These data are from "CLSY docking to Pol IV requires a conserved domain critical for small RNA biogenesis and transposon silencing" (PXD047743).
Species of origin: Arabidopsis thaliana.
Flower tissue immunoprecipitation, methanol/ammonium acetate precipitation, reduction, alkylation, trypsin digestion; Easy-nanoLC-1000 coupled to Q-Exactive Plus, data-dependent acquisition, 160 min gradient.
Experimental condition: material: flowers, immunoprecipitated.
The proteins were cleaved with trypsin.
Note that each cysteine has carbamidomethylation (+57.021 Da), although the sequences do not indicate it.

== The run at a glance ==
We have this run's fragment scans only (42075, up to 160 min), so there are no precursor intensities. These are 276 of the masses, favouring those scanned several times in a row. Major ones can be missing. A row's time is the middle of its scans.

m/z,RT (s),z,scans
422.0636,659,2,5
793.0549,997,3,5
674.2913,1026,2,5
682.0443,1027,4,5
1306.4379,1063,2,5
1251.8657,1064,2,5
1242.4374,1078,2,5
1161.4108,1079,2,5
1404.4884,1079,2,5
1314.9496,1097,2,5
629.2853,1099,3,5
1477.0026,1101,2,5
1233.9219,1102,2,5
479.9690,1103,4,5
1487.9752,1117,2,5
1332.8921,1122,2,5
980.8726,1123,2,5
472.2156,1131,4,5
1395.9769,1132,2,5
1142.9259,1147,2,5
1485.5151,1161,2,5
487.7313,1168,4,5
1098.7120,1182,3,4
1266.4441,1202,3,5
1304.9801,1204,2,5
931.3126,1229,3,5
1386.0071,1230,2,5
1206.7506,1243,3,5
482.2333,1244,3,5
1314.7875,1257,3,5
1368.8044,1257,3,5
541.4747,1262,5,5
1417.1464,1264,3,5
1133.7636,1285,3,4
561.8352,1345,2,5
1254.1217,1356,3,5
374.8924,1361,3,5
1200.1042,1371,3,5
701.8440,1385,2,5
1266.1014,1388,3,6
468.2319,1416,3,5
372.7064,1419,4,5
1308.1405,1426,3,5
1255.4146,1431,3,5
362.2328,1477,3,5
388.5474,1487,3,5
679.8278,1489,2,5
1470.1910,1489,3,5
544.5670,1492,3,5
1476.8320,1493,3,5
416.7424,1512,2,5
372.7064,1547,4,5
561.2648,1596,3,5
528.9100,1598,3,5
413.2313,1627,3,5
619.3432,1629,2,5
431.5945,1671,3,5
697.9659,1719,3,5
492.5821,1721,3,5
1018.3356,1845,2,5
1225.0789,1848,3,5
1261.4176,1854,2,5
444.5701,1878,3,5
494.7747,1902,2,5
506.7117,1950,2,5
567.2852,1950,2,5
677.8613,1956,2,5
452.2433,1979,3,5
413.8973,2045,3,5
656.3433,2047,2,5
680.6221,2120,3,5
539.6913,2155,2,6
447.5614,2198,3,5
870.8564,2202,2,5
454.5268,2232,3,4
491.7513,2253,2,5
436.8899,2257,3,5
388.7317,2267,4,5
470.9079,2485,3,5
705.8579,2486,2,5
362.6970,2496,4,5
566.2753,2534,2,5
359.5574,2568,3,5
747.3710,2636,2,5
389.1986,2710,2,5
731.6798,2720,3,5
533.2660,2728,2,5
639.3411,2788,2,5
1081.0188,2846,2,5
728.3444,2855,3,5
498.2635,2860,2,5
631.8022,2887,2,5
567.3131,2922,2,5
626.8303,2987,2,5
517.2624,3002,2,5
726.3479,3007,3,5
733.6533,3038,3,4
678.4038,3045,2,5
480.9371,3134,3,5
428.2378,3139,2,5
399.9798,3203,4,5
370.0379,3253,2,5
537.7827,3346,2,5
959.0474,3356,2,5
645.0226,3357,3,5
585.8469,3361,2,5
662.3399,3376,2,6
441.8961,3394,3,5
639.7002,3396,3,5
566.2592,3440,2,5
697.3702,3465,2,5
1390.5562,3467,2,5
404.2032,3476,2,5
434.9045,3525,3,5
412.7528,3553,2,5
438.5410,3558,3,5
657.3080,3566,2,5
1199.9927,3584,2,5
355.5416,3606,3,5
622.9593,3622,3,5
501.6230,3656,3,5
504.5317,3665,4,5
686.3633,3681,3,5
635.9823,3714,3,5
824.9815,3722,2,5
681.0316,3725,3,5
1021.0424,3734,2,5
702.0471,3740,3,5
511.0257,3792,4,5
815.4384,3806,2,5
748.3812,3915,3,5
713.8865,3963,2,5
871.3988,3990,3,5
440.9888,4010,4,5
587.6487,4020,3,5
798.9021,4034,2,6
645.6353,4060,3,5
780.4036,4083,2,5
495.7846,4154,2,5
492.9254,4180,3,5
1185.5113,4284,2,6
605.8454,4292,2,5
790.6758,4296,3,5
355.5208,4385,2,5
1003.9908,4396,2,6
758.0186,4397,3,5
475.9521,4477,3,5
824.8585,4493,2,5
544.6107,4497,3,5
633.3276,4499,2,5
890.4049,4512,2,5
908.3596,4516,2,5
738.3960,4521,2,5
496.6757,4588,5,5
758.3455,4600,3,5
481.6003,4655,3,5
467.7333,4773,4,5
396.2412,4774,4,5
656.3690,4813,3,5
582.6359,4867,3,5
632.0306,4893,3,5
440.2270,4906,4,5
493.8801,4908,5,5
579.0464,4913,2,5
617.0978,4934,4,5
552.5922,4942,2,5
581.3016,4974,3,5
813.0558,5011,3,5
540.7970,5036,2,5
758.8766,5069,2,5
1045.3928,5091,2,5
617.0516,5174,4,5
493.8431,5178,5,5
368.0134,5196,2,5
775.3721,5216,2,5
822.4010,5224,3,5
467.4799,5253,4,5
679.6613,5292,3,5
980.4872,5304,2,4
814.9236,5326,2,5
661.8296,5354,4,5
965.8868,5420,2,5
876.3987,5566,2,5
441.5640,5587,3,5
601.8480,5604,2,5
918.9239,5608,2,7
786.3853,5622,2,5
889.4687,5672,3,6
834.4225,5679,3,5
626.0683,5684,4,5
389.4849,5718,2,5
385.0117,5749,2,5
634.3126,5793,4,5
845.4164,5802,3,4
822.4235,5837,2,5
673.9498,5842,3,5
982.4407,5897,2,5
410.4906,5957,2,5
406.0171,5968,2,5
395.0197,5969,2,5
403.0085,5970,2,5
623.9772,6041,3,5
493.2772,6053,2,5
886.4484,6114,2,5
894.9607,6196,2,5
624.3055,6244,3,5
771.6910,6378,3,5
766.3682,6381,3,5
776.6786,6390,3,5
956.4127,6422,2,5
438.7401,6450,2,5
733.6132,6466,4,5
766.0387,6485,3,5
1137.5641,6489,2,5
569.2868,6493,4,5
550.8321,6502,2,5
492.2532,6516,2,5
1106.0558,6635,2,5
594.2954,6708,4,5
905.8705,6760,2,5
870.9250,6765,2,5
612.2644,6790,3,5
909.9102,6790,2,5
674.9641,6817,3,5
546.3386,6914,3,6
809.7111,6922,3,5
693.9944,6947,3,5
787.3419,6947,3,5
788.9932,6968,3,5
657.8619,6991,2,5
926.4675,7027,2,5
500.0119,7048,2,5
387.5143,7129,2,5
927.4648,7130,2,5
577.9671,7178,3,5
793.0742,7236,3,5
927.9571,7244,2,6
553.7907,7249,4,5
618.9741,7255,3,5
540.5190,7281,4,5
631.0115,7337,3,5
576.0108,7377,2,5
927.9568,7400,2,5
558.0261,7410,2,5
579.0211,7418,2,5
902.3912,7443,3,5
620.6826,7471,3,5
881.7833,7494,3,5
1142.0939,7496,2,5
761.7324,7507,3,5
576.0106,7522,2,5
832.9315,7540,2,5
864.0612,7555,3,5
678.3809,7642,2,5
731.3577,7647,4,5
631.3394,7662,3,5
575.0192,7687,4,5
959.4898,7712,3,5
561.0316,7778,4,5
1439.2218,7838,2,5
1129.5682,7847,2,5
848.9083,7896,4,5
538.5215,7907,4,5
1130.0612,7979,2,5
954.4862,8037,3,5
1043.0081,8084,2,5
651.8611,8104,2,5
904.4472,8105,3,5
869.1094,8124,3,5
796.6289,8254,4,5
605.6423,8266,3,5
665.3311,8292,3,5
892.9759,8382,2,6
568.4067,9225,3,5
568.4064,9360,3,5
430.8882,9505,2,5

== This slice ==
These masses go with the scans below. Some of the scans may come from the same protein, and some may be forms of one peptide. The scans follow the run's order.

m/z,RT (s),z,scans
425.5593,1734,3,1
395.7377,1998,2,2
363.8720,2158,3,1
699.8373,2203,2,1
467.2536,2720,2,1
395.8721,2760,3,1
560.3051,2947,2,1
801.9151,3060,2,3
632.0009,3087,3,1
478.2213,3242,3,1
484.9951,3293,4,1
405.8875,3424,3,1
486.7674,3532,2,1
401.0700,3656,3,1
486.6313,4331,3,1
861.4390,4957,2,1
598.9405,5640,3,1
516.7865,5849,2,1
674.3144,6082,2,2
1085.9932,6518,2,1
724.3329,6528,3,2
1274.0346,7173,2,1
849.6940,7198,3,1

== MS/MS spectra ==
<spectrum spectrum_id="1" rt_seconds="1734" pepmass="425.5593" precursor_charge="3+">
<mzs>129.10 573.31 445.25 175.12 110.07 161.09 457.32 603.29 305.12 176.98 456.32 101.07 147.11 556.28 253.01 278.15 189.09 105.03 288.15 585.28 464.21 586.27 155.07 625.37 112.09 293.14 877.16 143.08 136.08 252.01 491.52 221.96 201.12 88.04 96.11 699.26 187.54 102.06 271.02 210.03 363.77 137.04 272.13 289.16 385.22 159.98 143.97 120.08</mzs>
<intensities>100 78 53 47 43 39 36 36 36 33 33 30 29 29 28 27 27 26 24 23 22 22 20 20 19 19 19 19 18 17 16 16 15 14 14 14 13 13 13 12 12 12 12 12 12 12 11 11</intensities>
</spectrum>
Annotation: {"y1": 175.12, "y2": 289.16, "y4": 445.25, "y5": 573.31, "b5": 603.29, "y2-NH3": 272.13, "y5-NH3": 556.28, "b5-H2O": 585.28, "b5-NH3": 586.27, "b5-H2O²⁺": 293.14, "immonium Q": 101.07, "immonium R-NH3": 112.09}
Shortlist: {"KICNSVQGVNR": "firm"}

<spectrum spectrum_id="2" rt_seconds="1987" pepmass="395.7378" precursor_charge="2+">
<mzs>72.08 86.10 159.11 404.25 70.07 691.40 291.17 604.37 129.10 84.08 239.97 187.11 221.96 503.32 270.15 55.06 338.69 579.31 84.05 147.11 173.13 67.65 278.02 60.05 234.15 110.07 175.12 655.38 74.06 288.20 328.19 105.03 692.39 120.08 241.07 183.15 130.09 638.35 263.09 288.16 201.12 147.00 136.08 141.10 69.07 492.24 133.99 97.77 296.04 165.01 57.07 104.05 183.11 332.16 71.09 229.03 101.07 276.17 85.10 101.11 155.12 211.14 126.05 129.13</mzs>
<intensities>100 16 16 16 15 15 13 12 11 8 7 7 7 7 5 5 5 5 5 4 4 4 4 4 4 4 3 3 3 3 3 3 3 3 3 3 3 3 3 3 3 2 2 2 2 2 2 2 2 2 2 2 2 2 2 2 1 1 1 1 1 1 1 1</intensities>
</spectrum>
Annotation: {"y1": 147.11, "y2": 234.15, "y3": 291.17, "y4": 404.25, "y5": 503.32, "y6": 604.37, "y7": 691.40, "b2": 187.11, "b3": 288.16, "y1-H2O": 129.10, "y1-NH3": 130.09, "b3-H2O": 270.15, "a2": 159.11, "internal-TV-CO": 173.13, "internal-TV-H2O": 183.11, "internal-TV": 201.12, "immonium S": 60.05, "immonium V": 72.08, "immonium T": 74.06, "immonium K-NH3": 84.08, "immonium L/I": 86.10, "immonium K": 101.11}
Shortlist: {"VSTVLGSK": "firm"}

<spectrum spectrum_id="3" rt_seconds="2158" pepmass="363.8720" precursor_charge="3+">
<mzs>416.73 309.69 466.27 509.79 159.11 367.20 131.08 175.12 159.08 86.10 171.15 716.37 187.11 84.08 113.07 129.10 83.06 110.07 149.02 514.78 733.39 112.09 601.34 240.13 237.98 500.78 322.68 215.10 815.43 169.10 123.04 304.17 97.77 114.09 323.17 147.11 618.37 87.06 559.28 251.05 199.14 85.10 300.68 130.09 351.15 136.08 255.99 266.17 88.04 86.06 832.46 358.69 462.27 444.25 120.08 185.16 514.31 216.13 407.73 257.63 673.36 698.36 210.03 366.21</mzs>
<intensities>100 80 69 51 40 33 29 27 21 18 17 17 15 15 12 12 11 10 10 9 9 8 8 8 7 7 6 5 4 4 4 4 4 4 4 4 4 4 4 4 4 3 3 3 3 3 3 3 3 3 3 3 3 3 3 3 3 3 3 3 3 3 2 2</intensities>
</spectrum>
Annotation: {"y1": 175.12, "y4²⁺": 266.17, "y5": 618.37, "y5²⁺": 309.69, "y6": 733.39, "y6²⁺": 367.20, "y7": 832.46, "y7²⁺": 416.73, "y8²⁺": 466.27, "y9²⁺": 509.79, "b2": 159.08, "y4-NH3": 514.31, "y5-NH3": 601.34, "y5-H2O²⁺": 300.68, "y6-NH3": 716.37, "y6-NH3²⁺": 358.69, "y7-NH3": 815.43, "y7-H2O²⁺": 407.73, "y9-H2O²⁺": 500.78, "b3-H2O": 240.13, "a2": 131.08, "internal-SV-CO": 159.11, "internal-SV-H2O": 169.10, "internal-VV-CO": 171.15, "internal-SV": 187.11, "internal-VV": 199.14, "internal-VD": 215.10, "immonium L/I": 86.10, "immonium D": 88.04, "immonium R-NH3": 112.09}
Shortlist: {"ASVVDSSIRR": "firm"}

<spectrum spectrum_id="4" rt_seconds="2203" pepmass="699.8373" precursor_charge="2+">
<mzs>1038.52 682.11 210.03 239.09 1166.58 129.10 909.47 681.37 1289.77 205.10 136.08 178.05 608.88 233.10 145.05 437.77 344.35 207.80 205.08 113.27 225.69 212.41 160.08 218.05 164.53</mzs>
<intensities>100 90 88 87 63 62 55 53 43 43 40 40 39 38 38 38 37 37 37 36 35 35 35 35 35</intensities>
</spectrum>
Annotation: {"y5": 681.37, "y7": 909.47, "y8": 1038.52, "y9": 1166.58, "b2": 233.10, "y1-H2O": 129.10, "a2": 205.10, "immonium Y": 136.08}
Shortlist: {"MTQEEVNTYRK": "good"}

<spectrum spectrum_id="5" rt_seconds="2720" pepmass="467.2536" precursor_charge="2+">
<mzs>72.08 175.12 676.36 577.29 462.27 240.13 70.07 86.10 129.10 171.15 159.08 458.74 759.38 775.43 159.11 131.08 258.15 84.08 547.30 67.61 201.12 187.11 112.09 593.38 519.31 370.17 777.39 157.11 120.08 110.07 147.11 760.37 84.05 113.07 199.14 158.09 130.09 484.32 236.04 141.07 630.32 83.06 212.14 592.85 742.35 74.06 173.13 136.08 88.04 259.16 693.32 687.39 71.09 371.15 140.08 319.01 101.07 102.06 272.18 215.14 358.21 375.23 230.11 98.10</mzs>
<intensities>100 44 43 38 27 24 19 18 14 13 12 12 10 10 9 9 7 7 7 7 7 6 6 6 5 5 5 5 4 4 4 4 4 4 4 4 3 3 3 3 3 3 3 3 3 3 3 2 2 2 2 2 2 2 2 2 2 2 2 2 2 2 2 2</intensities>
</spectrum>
Relative to scan 3, the neutral mass is about 156.10 Da lighter. Shared peaks include scan 3's b2 and y1. Moved by the same mass: scan 3's y5 to 462.27 (y4 here), y6 to 577.29 (y5 here), y7 to 676.36 (y6 here).
Annotation: {"y1": 175.12, "y3": 375.23, "y4": 462.27, "y5": 577.29, "y6": 676.36, "y7": 775.43, "b2": 159.08, "b3": 258.15, "y1-H2O": 157.11, "y1-NH3": 158.09, "y3-NH3": 358.21, "b2-H2O": 141.07, "b3-H2O": 240.13, "a2": 131.08, "parent-NH3²⁺": 458.74, "internal-SV-CO": 159.11, "internal-VV-CO": 171.15, "internal-SI-CO": 173.13, "internal-SV": 187.11, "internal-VV": 199.14, "internal-SI": 201.12, "immonium V": 72.08, "immonium L/I": 86.10, "immonium D": 88.04, "immonium R-NH3": 112.09}
Shortlist: {"ASVVDSSIR": "firm"}

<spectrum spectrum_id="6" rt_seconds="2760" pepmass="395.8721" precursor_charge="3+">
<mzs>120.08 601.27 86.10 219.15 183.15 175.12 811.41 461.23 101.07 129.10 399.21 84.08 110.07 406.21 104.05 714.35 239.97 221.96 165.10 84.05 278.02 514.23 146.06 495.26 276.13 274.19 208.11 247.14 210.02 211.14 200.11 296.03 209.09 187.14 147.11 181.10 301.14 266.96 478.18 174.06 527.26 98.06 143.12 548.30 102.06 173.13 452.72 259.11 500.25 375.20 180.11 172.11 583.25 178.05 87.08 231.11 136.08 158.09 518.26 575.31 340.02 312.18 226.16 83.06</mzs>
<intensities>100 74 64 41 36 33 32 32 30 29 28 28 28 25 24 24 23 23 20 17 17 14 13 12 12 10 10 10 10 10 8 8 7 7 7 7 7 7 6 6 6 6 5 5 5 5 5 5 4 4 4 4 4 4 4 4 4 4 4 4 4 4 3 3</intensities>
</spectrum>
Annotation: {"y1": 175.12, "y2": 312.18, "y3": 399.21, "y3²⁺": 200.11, "y4": 514.23, "y5": 601.27, "y5²⁺": 301.14, "y6": 714.35, "y7": 811.41, "y7²⁺": 406.21, "b2": 247.14, "b3": 375.20, "y1-NH3": 158.09, "y5-H2O": 583.25, "y8-H2O²⁺": 461.23, "a2": 219.15, "internal-PI-CO": 183.15, "internal-PI": 211.14, "internal-FQ": 276.13, "immonium Q-NH3": 84.05, "immonium L/I": 86.10, "immonium Q": 101.07, "immonium H": 110.07, "immonium F": 120.08}
Shortlist: {"VFQPISDSHR": "firm"}

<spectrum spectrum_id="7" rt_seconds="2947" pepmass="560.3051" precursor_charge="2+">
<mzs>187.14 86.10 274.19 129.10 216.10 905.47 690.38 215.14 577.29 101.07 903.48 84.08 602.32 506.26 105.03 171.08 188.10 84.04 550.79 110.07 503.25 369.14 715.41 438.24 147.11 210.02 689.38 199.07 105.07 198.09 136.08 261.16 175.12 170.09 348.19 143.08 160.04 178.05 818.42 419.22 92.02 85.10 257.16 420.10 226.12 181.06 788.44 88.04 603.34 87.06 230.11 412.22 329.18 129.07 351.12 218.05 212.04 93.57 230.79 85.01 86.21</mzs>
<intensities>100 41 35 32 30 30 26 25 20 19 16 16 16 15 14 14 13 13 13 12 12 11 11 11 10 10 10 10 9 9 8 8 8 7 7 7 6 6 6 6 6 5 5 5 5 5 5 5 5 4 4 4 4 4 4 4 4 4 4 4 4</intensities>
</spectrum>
Annotation: {"y1": 147.11, "y2": 261.16, "y3": 348.19, "y4": 419.22, "y5": 506.26, "y6": 577.29, "y7": 690.38, "y9": 905.47, "b2": 215.14, "y1-H2O": 129.10, "b4-H2O": 412.22, "a2": 187.14, "internal-ASA": 230.11, "internal-LSQ": 329.18, "immonium Q-NH3": 84.04, "immonium K-NH3": 84.08, "immonium L/I": 86.10, "immonium N": 87.06, "immonium Q": 101.07}
Shortlist: {"TLSQLASASNK": "firm"}

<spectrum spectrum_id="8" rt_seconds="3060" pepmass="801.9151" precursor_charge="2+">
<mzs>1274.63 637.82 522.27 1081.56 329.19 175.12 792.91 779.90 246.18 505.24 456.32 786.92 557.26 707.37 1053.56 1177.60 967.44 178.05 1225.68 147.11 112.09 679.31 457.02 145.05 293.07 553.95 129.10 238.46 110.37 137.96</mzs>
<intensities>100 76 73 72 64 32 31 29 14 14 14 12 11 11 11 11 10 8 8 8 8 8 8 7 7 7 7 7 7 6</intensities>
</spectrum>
Annotation: {"y1": 175.12, "y4": 522.27, "y8": 967.44, "y11": 1274.63, "y11²⁺": 637.82, "b3": 329.19, "b10": 1081.56, "y4-NH3": 505.24, "y12-NH3²⁺": 707.37, "a10": 1053.56, "parent-H2O²⁺": 792.91, "immonium R-NH3": 112.09}
Shortlist: {"ATRPPLQSTEPYSR": "good"}

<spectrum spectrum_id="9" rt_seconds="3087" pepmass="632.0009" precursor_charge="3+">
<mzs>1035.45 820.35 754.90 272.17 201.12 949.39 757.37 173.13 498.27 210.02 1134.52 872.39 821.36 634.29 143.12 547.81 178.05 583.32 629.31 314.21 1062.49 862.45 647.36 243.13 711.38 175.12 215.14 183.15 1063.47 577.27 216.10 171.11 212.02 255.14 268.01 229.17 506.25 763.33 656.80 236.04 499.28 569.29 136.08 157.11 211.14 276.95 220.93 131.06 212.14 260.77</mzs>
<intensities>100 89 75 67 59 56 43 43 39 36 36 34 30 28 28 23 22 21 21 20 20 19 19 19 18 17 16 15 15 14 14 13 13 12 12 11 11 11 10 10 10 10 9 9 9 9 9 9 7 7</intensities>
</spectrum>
Annotation: {"y1": 175.12, "y2": 272.17, "y10²⁺": 547.81, "y11²⁺": 583.32, "y12²⁺": 647.36, "y13²⁺": 711.38, "y14²⁺": 754.90, "y16²⁺": 862.45, "b2": 171.11, "y1-H2O": 157.11, "y2-NH3": 255.14, "a2": 143.12}
Shortlist: {"GLSQSQQAGEIAPAQRPR": "good"}

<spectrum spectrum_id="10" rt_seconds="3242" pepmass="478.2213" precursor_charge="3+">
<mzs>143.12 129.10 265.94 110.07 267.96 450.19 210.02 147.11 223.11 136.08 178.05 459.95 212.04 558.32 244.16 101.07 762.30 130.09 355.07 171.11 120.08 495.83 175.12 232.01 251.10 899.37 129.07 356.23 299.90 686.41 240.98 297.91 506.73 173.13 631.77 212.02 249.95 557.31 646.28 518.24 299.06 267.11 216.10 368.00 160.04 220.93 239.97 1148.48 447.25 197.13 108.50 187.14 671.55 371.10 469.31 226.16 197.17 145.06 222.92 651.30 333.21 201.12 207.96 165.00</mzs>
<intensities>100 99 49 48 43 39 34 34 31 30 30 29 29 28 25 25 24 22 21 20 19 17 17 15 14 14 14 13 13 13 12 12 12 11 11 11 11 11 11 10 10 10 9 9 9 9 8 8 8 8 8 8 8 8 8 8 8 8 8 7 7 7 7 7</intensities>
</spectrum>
Annotation: {"y1": 147.11, "y2": 244.16, "y4": 518.24, "y6": 762.30, "y7": 899.37, "y7²⁺": 450.19, "y8²⁺": 506.73, "y10²⁺": 631.77, "b2": 171.11, "y1-H2O": 129.10, "y1-NH3": 130.09, "y2-H2O": 226.16, "a2": 143.12, "immonium H": 110.07, "immonium Y": 136.08}
Shortlist: {"GLSYLHEDCNPK": "firm"}

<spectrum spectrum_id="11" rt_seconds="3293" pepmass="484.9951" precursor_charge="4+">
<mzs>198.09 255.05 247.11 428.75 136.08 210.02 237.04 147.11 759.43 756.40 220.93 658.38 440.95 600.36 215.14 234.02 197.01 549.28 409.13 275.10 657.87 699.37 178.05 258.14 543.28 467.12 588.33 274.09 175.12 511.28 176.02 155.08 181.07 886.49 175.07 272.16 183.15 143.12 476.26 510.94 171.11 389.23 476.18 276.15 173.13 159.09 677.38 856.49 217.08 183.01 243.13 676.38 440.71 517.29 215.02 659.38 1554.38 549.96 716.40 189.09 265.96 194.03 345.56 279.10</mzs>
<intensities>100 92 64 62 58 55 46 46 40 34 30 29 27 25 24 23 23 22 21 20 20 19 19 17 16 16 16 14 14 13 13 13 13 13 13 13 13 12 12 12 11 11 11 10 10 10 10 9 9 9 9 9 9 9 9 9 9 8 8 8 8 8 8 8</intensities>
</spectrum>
Annotation: {"y1": 147.11, "y2": 276.15, "y3": 389.23, "y4": 517.29, "y5": 588.33, "y6": 716.40, "y8": 886.49, "y11²⁺": 600.36, "y12²⁺": 657.87, "y14³⁺": 510.94, "y15³⁺": 549.28, "y2-H2O": 258.14, "y6-NH3": 699.37, "b2-NH3": 275.10, "b4-H2O": 476.18, "immonium Y": 136.08, "y14³⁺ M+1": 511.28}
Shortlist: {"QYDSEDGKKGIQAQLEK": "firm"}

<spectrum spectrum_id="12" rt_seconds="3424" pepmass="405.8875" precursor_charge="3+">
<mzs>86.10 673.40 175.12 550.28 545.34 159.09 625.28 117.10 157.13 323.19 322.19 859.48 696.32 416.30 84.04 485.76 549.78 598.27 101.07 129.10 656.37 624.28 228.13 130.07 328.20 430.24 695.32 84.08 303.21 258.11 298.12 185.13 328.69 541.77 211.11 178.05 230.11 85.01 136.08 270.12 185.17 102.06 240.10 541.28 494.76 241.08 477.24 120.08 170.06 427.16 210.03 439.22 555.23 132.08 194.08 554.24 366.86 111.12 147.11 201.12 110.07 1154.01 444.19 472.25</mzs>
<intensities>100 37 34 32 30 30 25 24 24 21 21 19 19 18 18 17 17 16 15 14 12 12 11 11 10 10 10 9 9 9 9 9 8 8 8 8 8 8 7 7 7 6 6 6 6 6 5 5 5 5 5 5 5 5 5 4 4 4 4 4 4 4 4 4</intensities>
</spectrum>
Annotation: {"y1": 175.12, "y2": 303.21, "y3": 416.30, "y4": 545.34, "y5": 673.40, "y6": 859.48, "y6²⁺": 430.24, "y7²⁺": 494.76, "b2": 228.13, "y5-NH3": 656.37, "y5-H2O²⁺": 328.20, "y5-NH3²⁺": 328.69, "y7-H2O²⁺": 485.76, "y8-H2O²⁺": 549.78, "y8-NH3²⁺": 550.28, "b2-NH3": 211.11, "internal-QE-CO": 230.11, "internal-QE-H2O": 240.10, "internal-QE": 258.11, "immonium E-H2O": 84.04, "immonium K-NH3": 84.08, "immonium L/I": 86.10, "immonium Q": 101.07, "immonium E": 102.06, "immonium W": 159.09}
Shortlist: {"VQEWQELKR": "firm"}

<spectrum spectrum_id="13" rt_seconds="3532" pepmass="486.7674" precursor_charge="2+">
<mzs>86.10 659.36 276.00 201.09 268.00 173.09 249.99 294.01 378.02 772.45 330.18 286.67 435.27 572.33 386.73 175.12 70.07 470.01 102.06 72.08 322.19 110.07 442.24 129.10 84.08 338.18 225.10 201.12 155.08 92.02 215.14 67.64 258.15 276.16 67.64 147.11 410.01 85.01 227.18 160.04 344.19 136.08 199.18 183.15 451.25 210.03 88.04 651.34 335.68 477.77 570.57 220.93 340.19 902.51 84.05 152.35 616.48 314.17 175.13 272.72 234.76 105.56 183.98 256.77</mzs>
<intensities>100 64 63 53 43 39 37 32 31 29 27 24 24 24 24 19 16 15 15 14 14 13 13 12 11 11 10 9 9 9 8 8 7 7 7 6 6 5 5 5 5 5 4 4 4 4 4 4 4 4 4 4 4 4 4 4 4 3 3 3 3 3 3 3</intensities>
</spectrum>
Annotation: {"y1": 175.12, "y2": 322.19, "y3": 435.27, "y4": 572.33, "y4²⁺": 286.67, "y5": 659.36, "y5²⁺": 330.18, "y6": 772.45, "y6²⁺": 386.73, "y7²⁺": 451.25, "b2": 201.09, "b3": 314.17, "b6": 651.34, "y7-H2O²⁺": 442.24, "a2": 173.09, "internal-IS": 201.12, "internal-SH": 225.10, "internal-ISH": 338.18, "immonium E-H2O": 84.05, "immonium L/I": 86.10, "immonium E": 102.06, "immonium H": 110.07}
Shortlist: {"AEISHIFR": "firm"}

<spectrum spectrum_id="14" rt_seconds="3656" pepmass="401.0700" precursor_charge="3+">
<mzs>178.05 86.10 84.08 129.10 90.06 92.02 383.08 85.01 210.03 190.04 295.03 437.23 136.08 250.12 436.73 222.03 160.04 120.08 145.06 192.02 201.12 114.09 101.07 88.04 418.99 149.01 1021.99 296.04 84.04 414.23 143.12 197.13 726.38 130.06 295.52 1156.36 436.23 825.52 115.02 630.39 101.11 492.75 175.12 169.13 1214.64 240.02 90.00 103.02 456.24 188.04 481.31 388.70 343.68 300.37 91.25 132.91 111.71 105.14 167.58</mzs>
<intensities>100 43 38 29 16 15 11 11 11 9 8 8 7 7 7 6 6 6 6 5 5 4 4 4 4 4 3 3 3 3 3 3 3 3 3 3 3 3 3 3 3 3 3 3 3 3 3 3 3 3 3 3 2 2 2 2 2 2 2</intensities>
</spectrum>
Annotation: -
Shortlist: not identified

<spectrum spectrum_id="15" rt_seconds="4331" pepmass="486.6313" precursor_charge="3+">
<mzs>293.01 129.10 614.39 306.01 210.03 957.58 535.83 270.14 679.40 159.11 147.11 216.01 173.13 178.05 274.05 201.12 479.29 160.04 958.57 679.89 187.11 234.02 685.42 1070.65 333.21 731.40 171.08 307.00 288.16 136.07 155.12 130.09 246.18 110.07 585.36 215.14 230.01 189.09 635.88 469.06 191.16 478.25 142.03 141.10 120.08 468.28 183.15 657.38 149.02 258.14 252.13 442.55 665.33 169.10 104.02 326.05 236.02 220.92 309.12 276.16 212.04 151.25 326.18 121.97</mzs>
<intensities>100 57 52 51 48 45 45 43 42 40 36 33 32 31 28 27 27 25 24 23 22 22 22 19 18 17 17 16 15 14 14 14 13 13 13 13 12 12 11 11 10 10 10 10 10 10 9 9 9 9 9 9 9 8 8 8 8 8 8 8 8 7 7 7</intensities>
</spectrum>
Annotation: {"y1": 147.11, "y2": 246.18, "y3": 333.21, "y6": 614.39, "y7": 685.42, "y10": 957.58, "y10²⁺": 479.29, "y11": 1070.65, "y11²⁺": 535.83, "y12²⁺": 585.36, "y13²⁺": 635.88, "y14²⁺": 679.40, "b2": 187.11, "b3": 288.16, "y1-H2O": 129.10, "y1-NH3": 130.09, "y4-NH3²⁺": 215.14, "b2-H2O": 169.10, "b3-H2O": 270.14, "a2": 159.11, "internal-LGS": 258.14, "internal-PALSV": 468.28}
Shortlist: {"VSTVLGSKAPALSVK selected as M+1": "firm"}

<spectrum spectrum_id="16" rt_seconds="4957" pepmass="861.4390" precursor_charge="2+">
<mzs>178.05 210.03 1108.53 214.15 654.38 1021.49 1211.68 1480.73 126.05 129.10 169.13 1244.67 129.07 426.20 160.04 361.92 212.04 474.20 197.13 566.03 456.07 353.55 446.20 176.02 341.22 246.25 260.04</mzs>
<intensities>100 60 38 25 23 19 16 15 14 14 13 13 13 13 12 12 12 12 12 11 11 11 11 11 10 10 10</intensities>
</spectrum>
Annotation: {"y9": 1021.49, "y10": 1108.53, "y14": 1480.73, "y1-H2O": 129.10, "a2": 214.15}
Shortlist: {"QISTAISPDQNTTAFK": "tentative"}

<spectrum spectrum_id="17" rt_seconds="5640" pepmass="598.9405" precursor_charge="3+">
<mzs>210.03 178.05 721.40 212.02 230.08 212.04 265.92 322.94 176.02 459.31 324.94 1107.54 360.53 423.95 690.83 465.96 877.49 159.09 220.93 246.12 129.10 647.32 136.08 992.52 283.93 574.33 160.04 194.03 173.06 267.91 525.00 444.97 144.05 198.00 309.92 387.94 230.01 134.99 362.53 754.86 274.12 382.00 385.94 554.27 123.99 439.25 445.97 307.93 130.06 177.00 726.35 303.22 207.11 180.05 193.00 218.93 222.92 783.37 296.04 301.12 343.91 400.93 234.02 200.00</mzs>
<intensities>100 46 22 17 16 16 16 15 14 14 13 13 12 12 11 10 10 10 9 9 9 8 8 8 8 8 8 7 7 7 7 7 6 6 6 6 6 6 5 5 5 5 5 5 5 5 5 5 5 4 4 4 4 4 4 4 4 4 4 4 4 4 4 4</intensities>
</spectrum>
Annotation: -
Shortlist: unassigned

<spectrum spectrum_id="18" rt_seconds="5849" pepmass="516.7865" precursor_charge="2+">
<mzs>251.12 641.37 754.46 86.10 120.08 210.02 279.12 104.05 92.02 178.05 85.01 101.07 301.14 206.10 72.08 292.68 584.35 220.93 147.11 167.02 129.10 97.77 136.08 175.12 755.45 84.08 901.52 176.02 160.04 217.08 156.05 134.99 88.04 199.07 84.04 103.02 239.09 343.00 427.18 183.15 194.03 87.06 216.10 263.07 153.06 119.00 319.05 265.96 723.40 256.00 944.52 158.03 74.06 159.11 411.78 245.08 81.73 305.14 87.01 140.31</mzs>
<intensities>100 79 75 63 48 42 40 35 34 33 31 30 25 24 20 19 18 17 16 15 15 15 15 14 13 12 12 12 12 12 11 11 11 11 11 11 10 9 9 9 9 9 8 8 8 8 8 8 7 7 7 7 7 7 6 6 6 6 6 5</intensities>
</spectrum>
Annotation: {"y1": 175.12, "y5": 584.35, "y5²⁺": 292.68, "y6": 641.37, "y7": 754.46, "y8": 901.52, "b2": 279.12, "a2": 251.12, "immonium V": 72.08, "immonium L/I": 86.10, "immonium N": 87.06, "immonium M": 104.05, "immonium F": 120.08}
Shortlist: {"MFLGPVNVR": "firm"}

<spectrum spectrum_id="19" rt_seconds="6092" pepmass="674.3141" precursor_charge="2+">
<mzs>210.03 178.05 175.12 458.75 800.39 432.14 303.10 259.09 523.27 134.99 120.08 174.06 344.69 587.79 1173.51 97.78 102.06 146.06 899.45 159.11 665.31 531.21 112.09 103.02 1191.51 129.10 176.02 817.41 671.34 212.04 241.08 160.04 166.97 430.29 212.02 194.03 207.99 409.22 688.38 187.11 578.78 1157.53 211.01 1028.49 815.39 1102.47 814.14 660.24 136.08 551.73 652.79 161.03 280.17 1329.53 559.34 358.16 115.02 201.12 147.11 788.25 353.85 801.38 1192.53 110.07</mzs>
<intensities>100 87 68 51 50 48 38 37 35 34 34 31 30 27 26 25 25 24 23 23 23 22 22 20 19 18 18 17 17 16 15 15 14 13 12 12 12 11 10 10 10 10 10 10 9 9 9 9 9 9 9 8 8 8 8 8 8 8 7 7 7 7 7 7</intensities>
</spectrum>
Annotation: {"y1": 175.12, "y3": 430.29, "y4": 559.34, "y5": 688.38, "y5²⁺": 344.69, "y6": 817.41, "y6²⁺": 409.22, "y7²⁺": 458.75, "y8²⁺": 523.27, "y9²⁺": 587.79, "b1": 174.06, "b2": 303.10, "b3": 432.14, "b4": 531.21, "b5": 660.24, "b9": 1173.51, "y5-NH3": 671.34, "y6-NH3": 800.39, "y7-NH3": 899.45, "y8-NH3": 1028.49, "y9-NH3": 1157.53, "y9-H2O²⁺": 578.78, "a1": 146.06, "parent-H2O²⁺": 665.31, "internal-EE-H2O": 241.08, "internal-EE": 259.09, "internal-EEV": 358.16, "immonium E": 102.06, "immonium R-NH3": 112.09}
Shortlist: {"(ac)-MEEVEEEVRR": "firm"}

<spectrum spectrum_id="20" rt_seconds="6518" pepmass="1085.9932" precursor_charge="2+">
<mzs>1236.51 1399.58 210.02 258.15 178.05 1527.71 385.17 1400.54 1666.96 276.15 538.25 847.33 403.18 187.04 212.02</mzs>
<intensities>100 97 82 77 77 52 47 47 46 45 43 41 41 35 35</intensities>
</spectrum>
Annotation: {"y2": 276.15, "y4": 538.25, "y10": 1236.51, "b4": 403.18, "y2-H2O": 258.15, "b4-H2O": 385.17}
Shortlist: {"LSDSIQKYDDGTFYFDEK": "good"}

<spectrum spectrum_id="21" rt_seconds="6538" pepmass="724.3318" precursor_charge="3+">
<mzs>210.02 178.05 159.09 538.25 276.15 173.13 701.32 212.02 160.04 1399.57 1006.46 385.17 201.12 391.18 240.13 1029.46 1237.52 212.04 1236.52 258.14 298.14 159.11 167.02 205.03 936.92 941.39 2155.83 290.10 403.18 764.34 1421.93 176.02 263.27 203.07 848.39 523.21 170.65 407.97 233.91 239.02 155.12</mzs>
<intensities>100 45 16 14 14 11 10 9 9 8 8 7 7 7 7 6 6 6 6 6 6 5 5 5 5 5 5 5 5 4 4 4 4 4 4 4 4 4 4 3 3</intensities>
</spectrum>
The same neutral mass as scan 20, in a different charge state and at about the same time. Shared peaks include scan 20's b4, y2, y4 and y10.
Annotation: {"y2": 276.15, "y3": 391.18, "y4": 538.25, "y5": 701.32, "y6": 848.39, "y8": 1006.46, "y10": 1236.52, "y11": 1399.57, "y12²⁺": 764.34, "y17²⁺": 1029.46, "b2": 201.12, "b4": 403.18, "y2-H2O": 258.14, "b3-H2O": 298.14, "b4-H2O": 385.17, "a2": 173.13, "internal-SDS": 290.10, "y10 M+1": 1237.52}
Shortlist: {"LSDSIQKYDDGTFYFDEK": "firm"}

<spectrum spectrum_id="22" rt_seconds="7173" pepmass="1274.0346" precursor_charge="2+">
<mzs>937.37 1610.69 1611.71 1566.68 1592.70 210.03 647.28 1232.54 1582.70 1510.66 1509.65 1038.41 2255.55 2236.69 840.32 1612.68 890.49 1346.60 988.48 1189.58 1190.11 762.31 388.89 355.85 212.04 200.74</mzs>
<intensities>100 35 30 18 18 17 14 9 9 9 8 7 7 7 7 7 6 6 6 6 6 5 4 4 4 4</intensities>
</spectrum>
Annotation: {"y9": 840.32, "y10": 937.37, "y11": 1038.41, "b5": 647.28, "b6": 762.31, "b8": 988.48, "b10": 1232.54, "b11": 1346.60, "b12": 1509.65, "b13": 1610.69, "b13-H2O": 1592.70, "a13": 1582.70, "b12 M+1": 1510.66}
Shortlist: {"RDPYDDLLEDNYTPPSSSSSSSD": "good"}

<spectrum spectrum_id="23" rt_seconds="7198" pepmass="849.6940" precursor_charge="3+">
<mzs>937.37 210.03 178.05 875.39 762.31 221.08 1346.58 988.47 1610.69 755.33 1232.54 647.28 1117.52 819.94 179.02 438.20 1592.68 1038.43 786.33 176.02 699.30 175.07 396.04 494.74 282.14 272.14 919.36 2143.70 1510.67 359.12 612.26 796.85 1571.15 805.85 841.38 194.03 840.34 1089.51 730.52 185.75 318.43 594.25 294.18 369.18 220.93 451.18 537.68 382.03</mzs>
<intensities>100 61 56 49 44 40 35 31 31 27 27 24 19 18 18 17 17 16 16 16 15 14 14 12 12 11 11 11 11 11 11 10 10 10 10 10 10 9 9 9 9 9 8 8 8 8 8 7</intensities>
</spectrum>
Same neutral mass as scan 22, at another charge and at about the same time. The peaks in common include scan 22's b5, b6, b8, b10, b11, b13, y10 and y11.
Annotation: {"y2": 221.08, "y10": 937.37, "y11": 1038.43, "b2": 272.14, "b5": 647.28, "b6": 762.31, "b7": 875.39, "b7²⁺": 438.20, "b8": 988.47, "b8²⁺": 494.74, "b9": 1117.52, "b10": 1232.54, "b11": 1346.58, "b12²⁺": 755.33, "b13": 1610.69, "b13²⁺": 805.85, "y10-H2O": 919.36, "b13-H2O": 1592.68, "b13-H2O²⁺": 796.85, "internal-SS": 175.07, "internal-PPS": 282.14, "internal-EDN": 359.12, "internal-PPSS": 369.18}
Shortlist: {"RDPYDDLLEDNYTPPSSSSSSSD": "firm"}

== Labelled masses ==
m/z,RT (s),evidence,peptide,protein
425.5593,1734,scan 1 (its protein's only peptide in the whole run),KICNSVQGVNR,GMP synthase [glutamine-hydrolyzing] (Q9CAD1) (rests on one peptide)
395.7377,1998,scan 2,VSTVLGSK,RPN2
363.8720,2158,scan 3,ASVVDSSIRR,T16O9.4
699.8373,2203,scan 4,MTQEEVNTYRK,RH42
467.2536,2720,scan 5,ASVVDSSIR,T16O9.4
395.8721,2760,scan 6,VFQPISDSHR,RPN2
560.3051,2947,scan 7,TLSQLASASNK,RPN2
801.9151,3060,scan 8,ATRPPLQSTEPYSR,RPN2
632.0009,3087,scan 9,GLSQSQQAGEIAPAQRPR,MED14
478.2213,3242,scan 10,GLSYLHEDCNPK,PERK1
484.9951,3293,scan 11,QYDSEDGKKGIQAQLEK,ARP1
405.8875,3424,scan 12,VQEWQELKR,RH42 (or a close relative)
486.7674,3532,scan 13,AEISHIFR,RPN2
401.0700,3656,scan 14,unknown,-
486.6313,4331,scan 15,VSTVLGSKAPALSVK selected as M+1,RPN2
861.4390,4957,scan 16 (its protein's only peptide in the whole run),QISTAISPDQNTTAFK (uncertain),"LCV2, if the peptide is right (rests on one peptide)"
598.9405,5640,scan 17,unknown,-
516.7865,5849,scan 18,MFLGPVNVR,T16O9.4
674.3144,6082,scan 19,(ac)-MEEVEEEVRR,T16O9.4
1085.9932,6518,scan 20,LSDSIQKYDDGTFYFDEK,RPN2
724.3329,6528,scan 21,LSDSIQKYDDGTFYFDEK,RPN2
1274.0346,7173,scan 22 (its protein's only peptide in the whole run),RDPYDDLLEDNYTPPSSSSSSSD,hypothetical protein (A0A178W1I8) (rests on one peptide)
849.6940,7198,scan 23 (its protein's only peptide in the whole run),RDPYDDLLEDNYTPPSSSSSSSD,hypothetical protein (A0A178W1I8) (rests on one peptide)

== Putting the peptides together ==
- Scans 2, 6, 7, 8, 13, 15, 20 and 21: 7 peptides of Dolichyl-diphosphooligosaccharide--protein glycosyltransferase subunit 2 (RPN2, Q93Z16). These scans cover residues 24-33, 220-237, 333-347, 559-572, 577-584 and 677-687 of its 691 residues.
- Scans 3, 5, 18 and 19: 4 peptides of Uncharacterized protein T16O9.4 (T16O9.4, Q9C883). These scans cover residues 1-10, 40-49 and 99-107 of its 387 residues.
- Scans 4 and 12: 2 peptides of DEAD-box ATP-dependent RNA helicase 42 (RH42, Q8H0U8). These scans cover residues 286-294 and 503-513 of its 1166 residues. 1 of the peptides could also come from a close relative.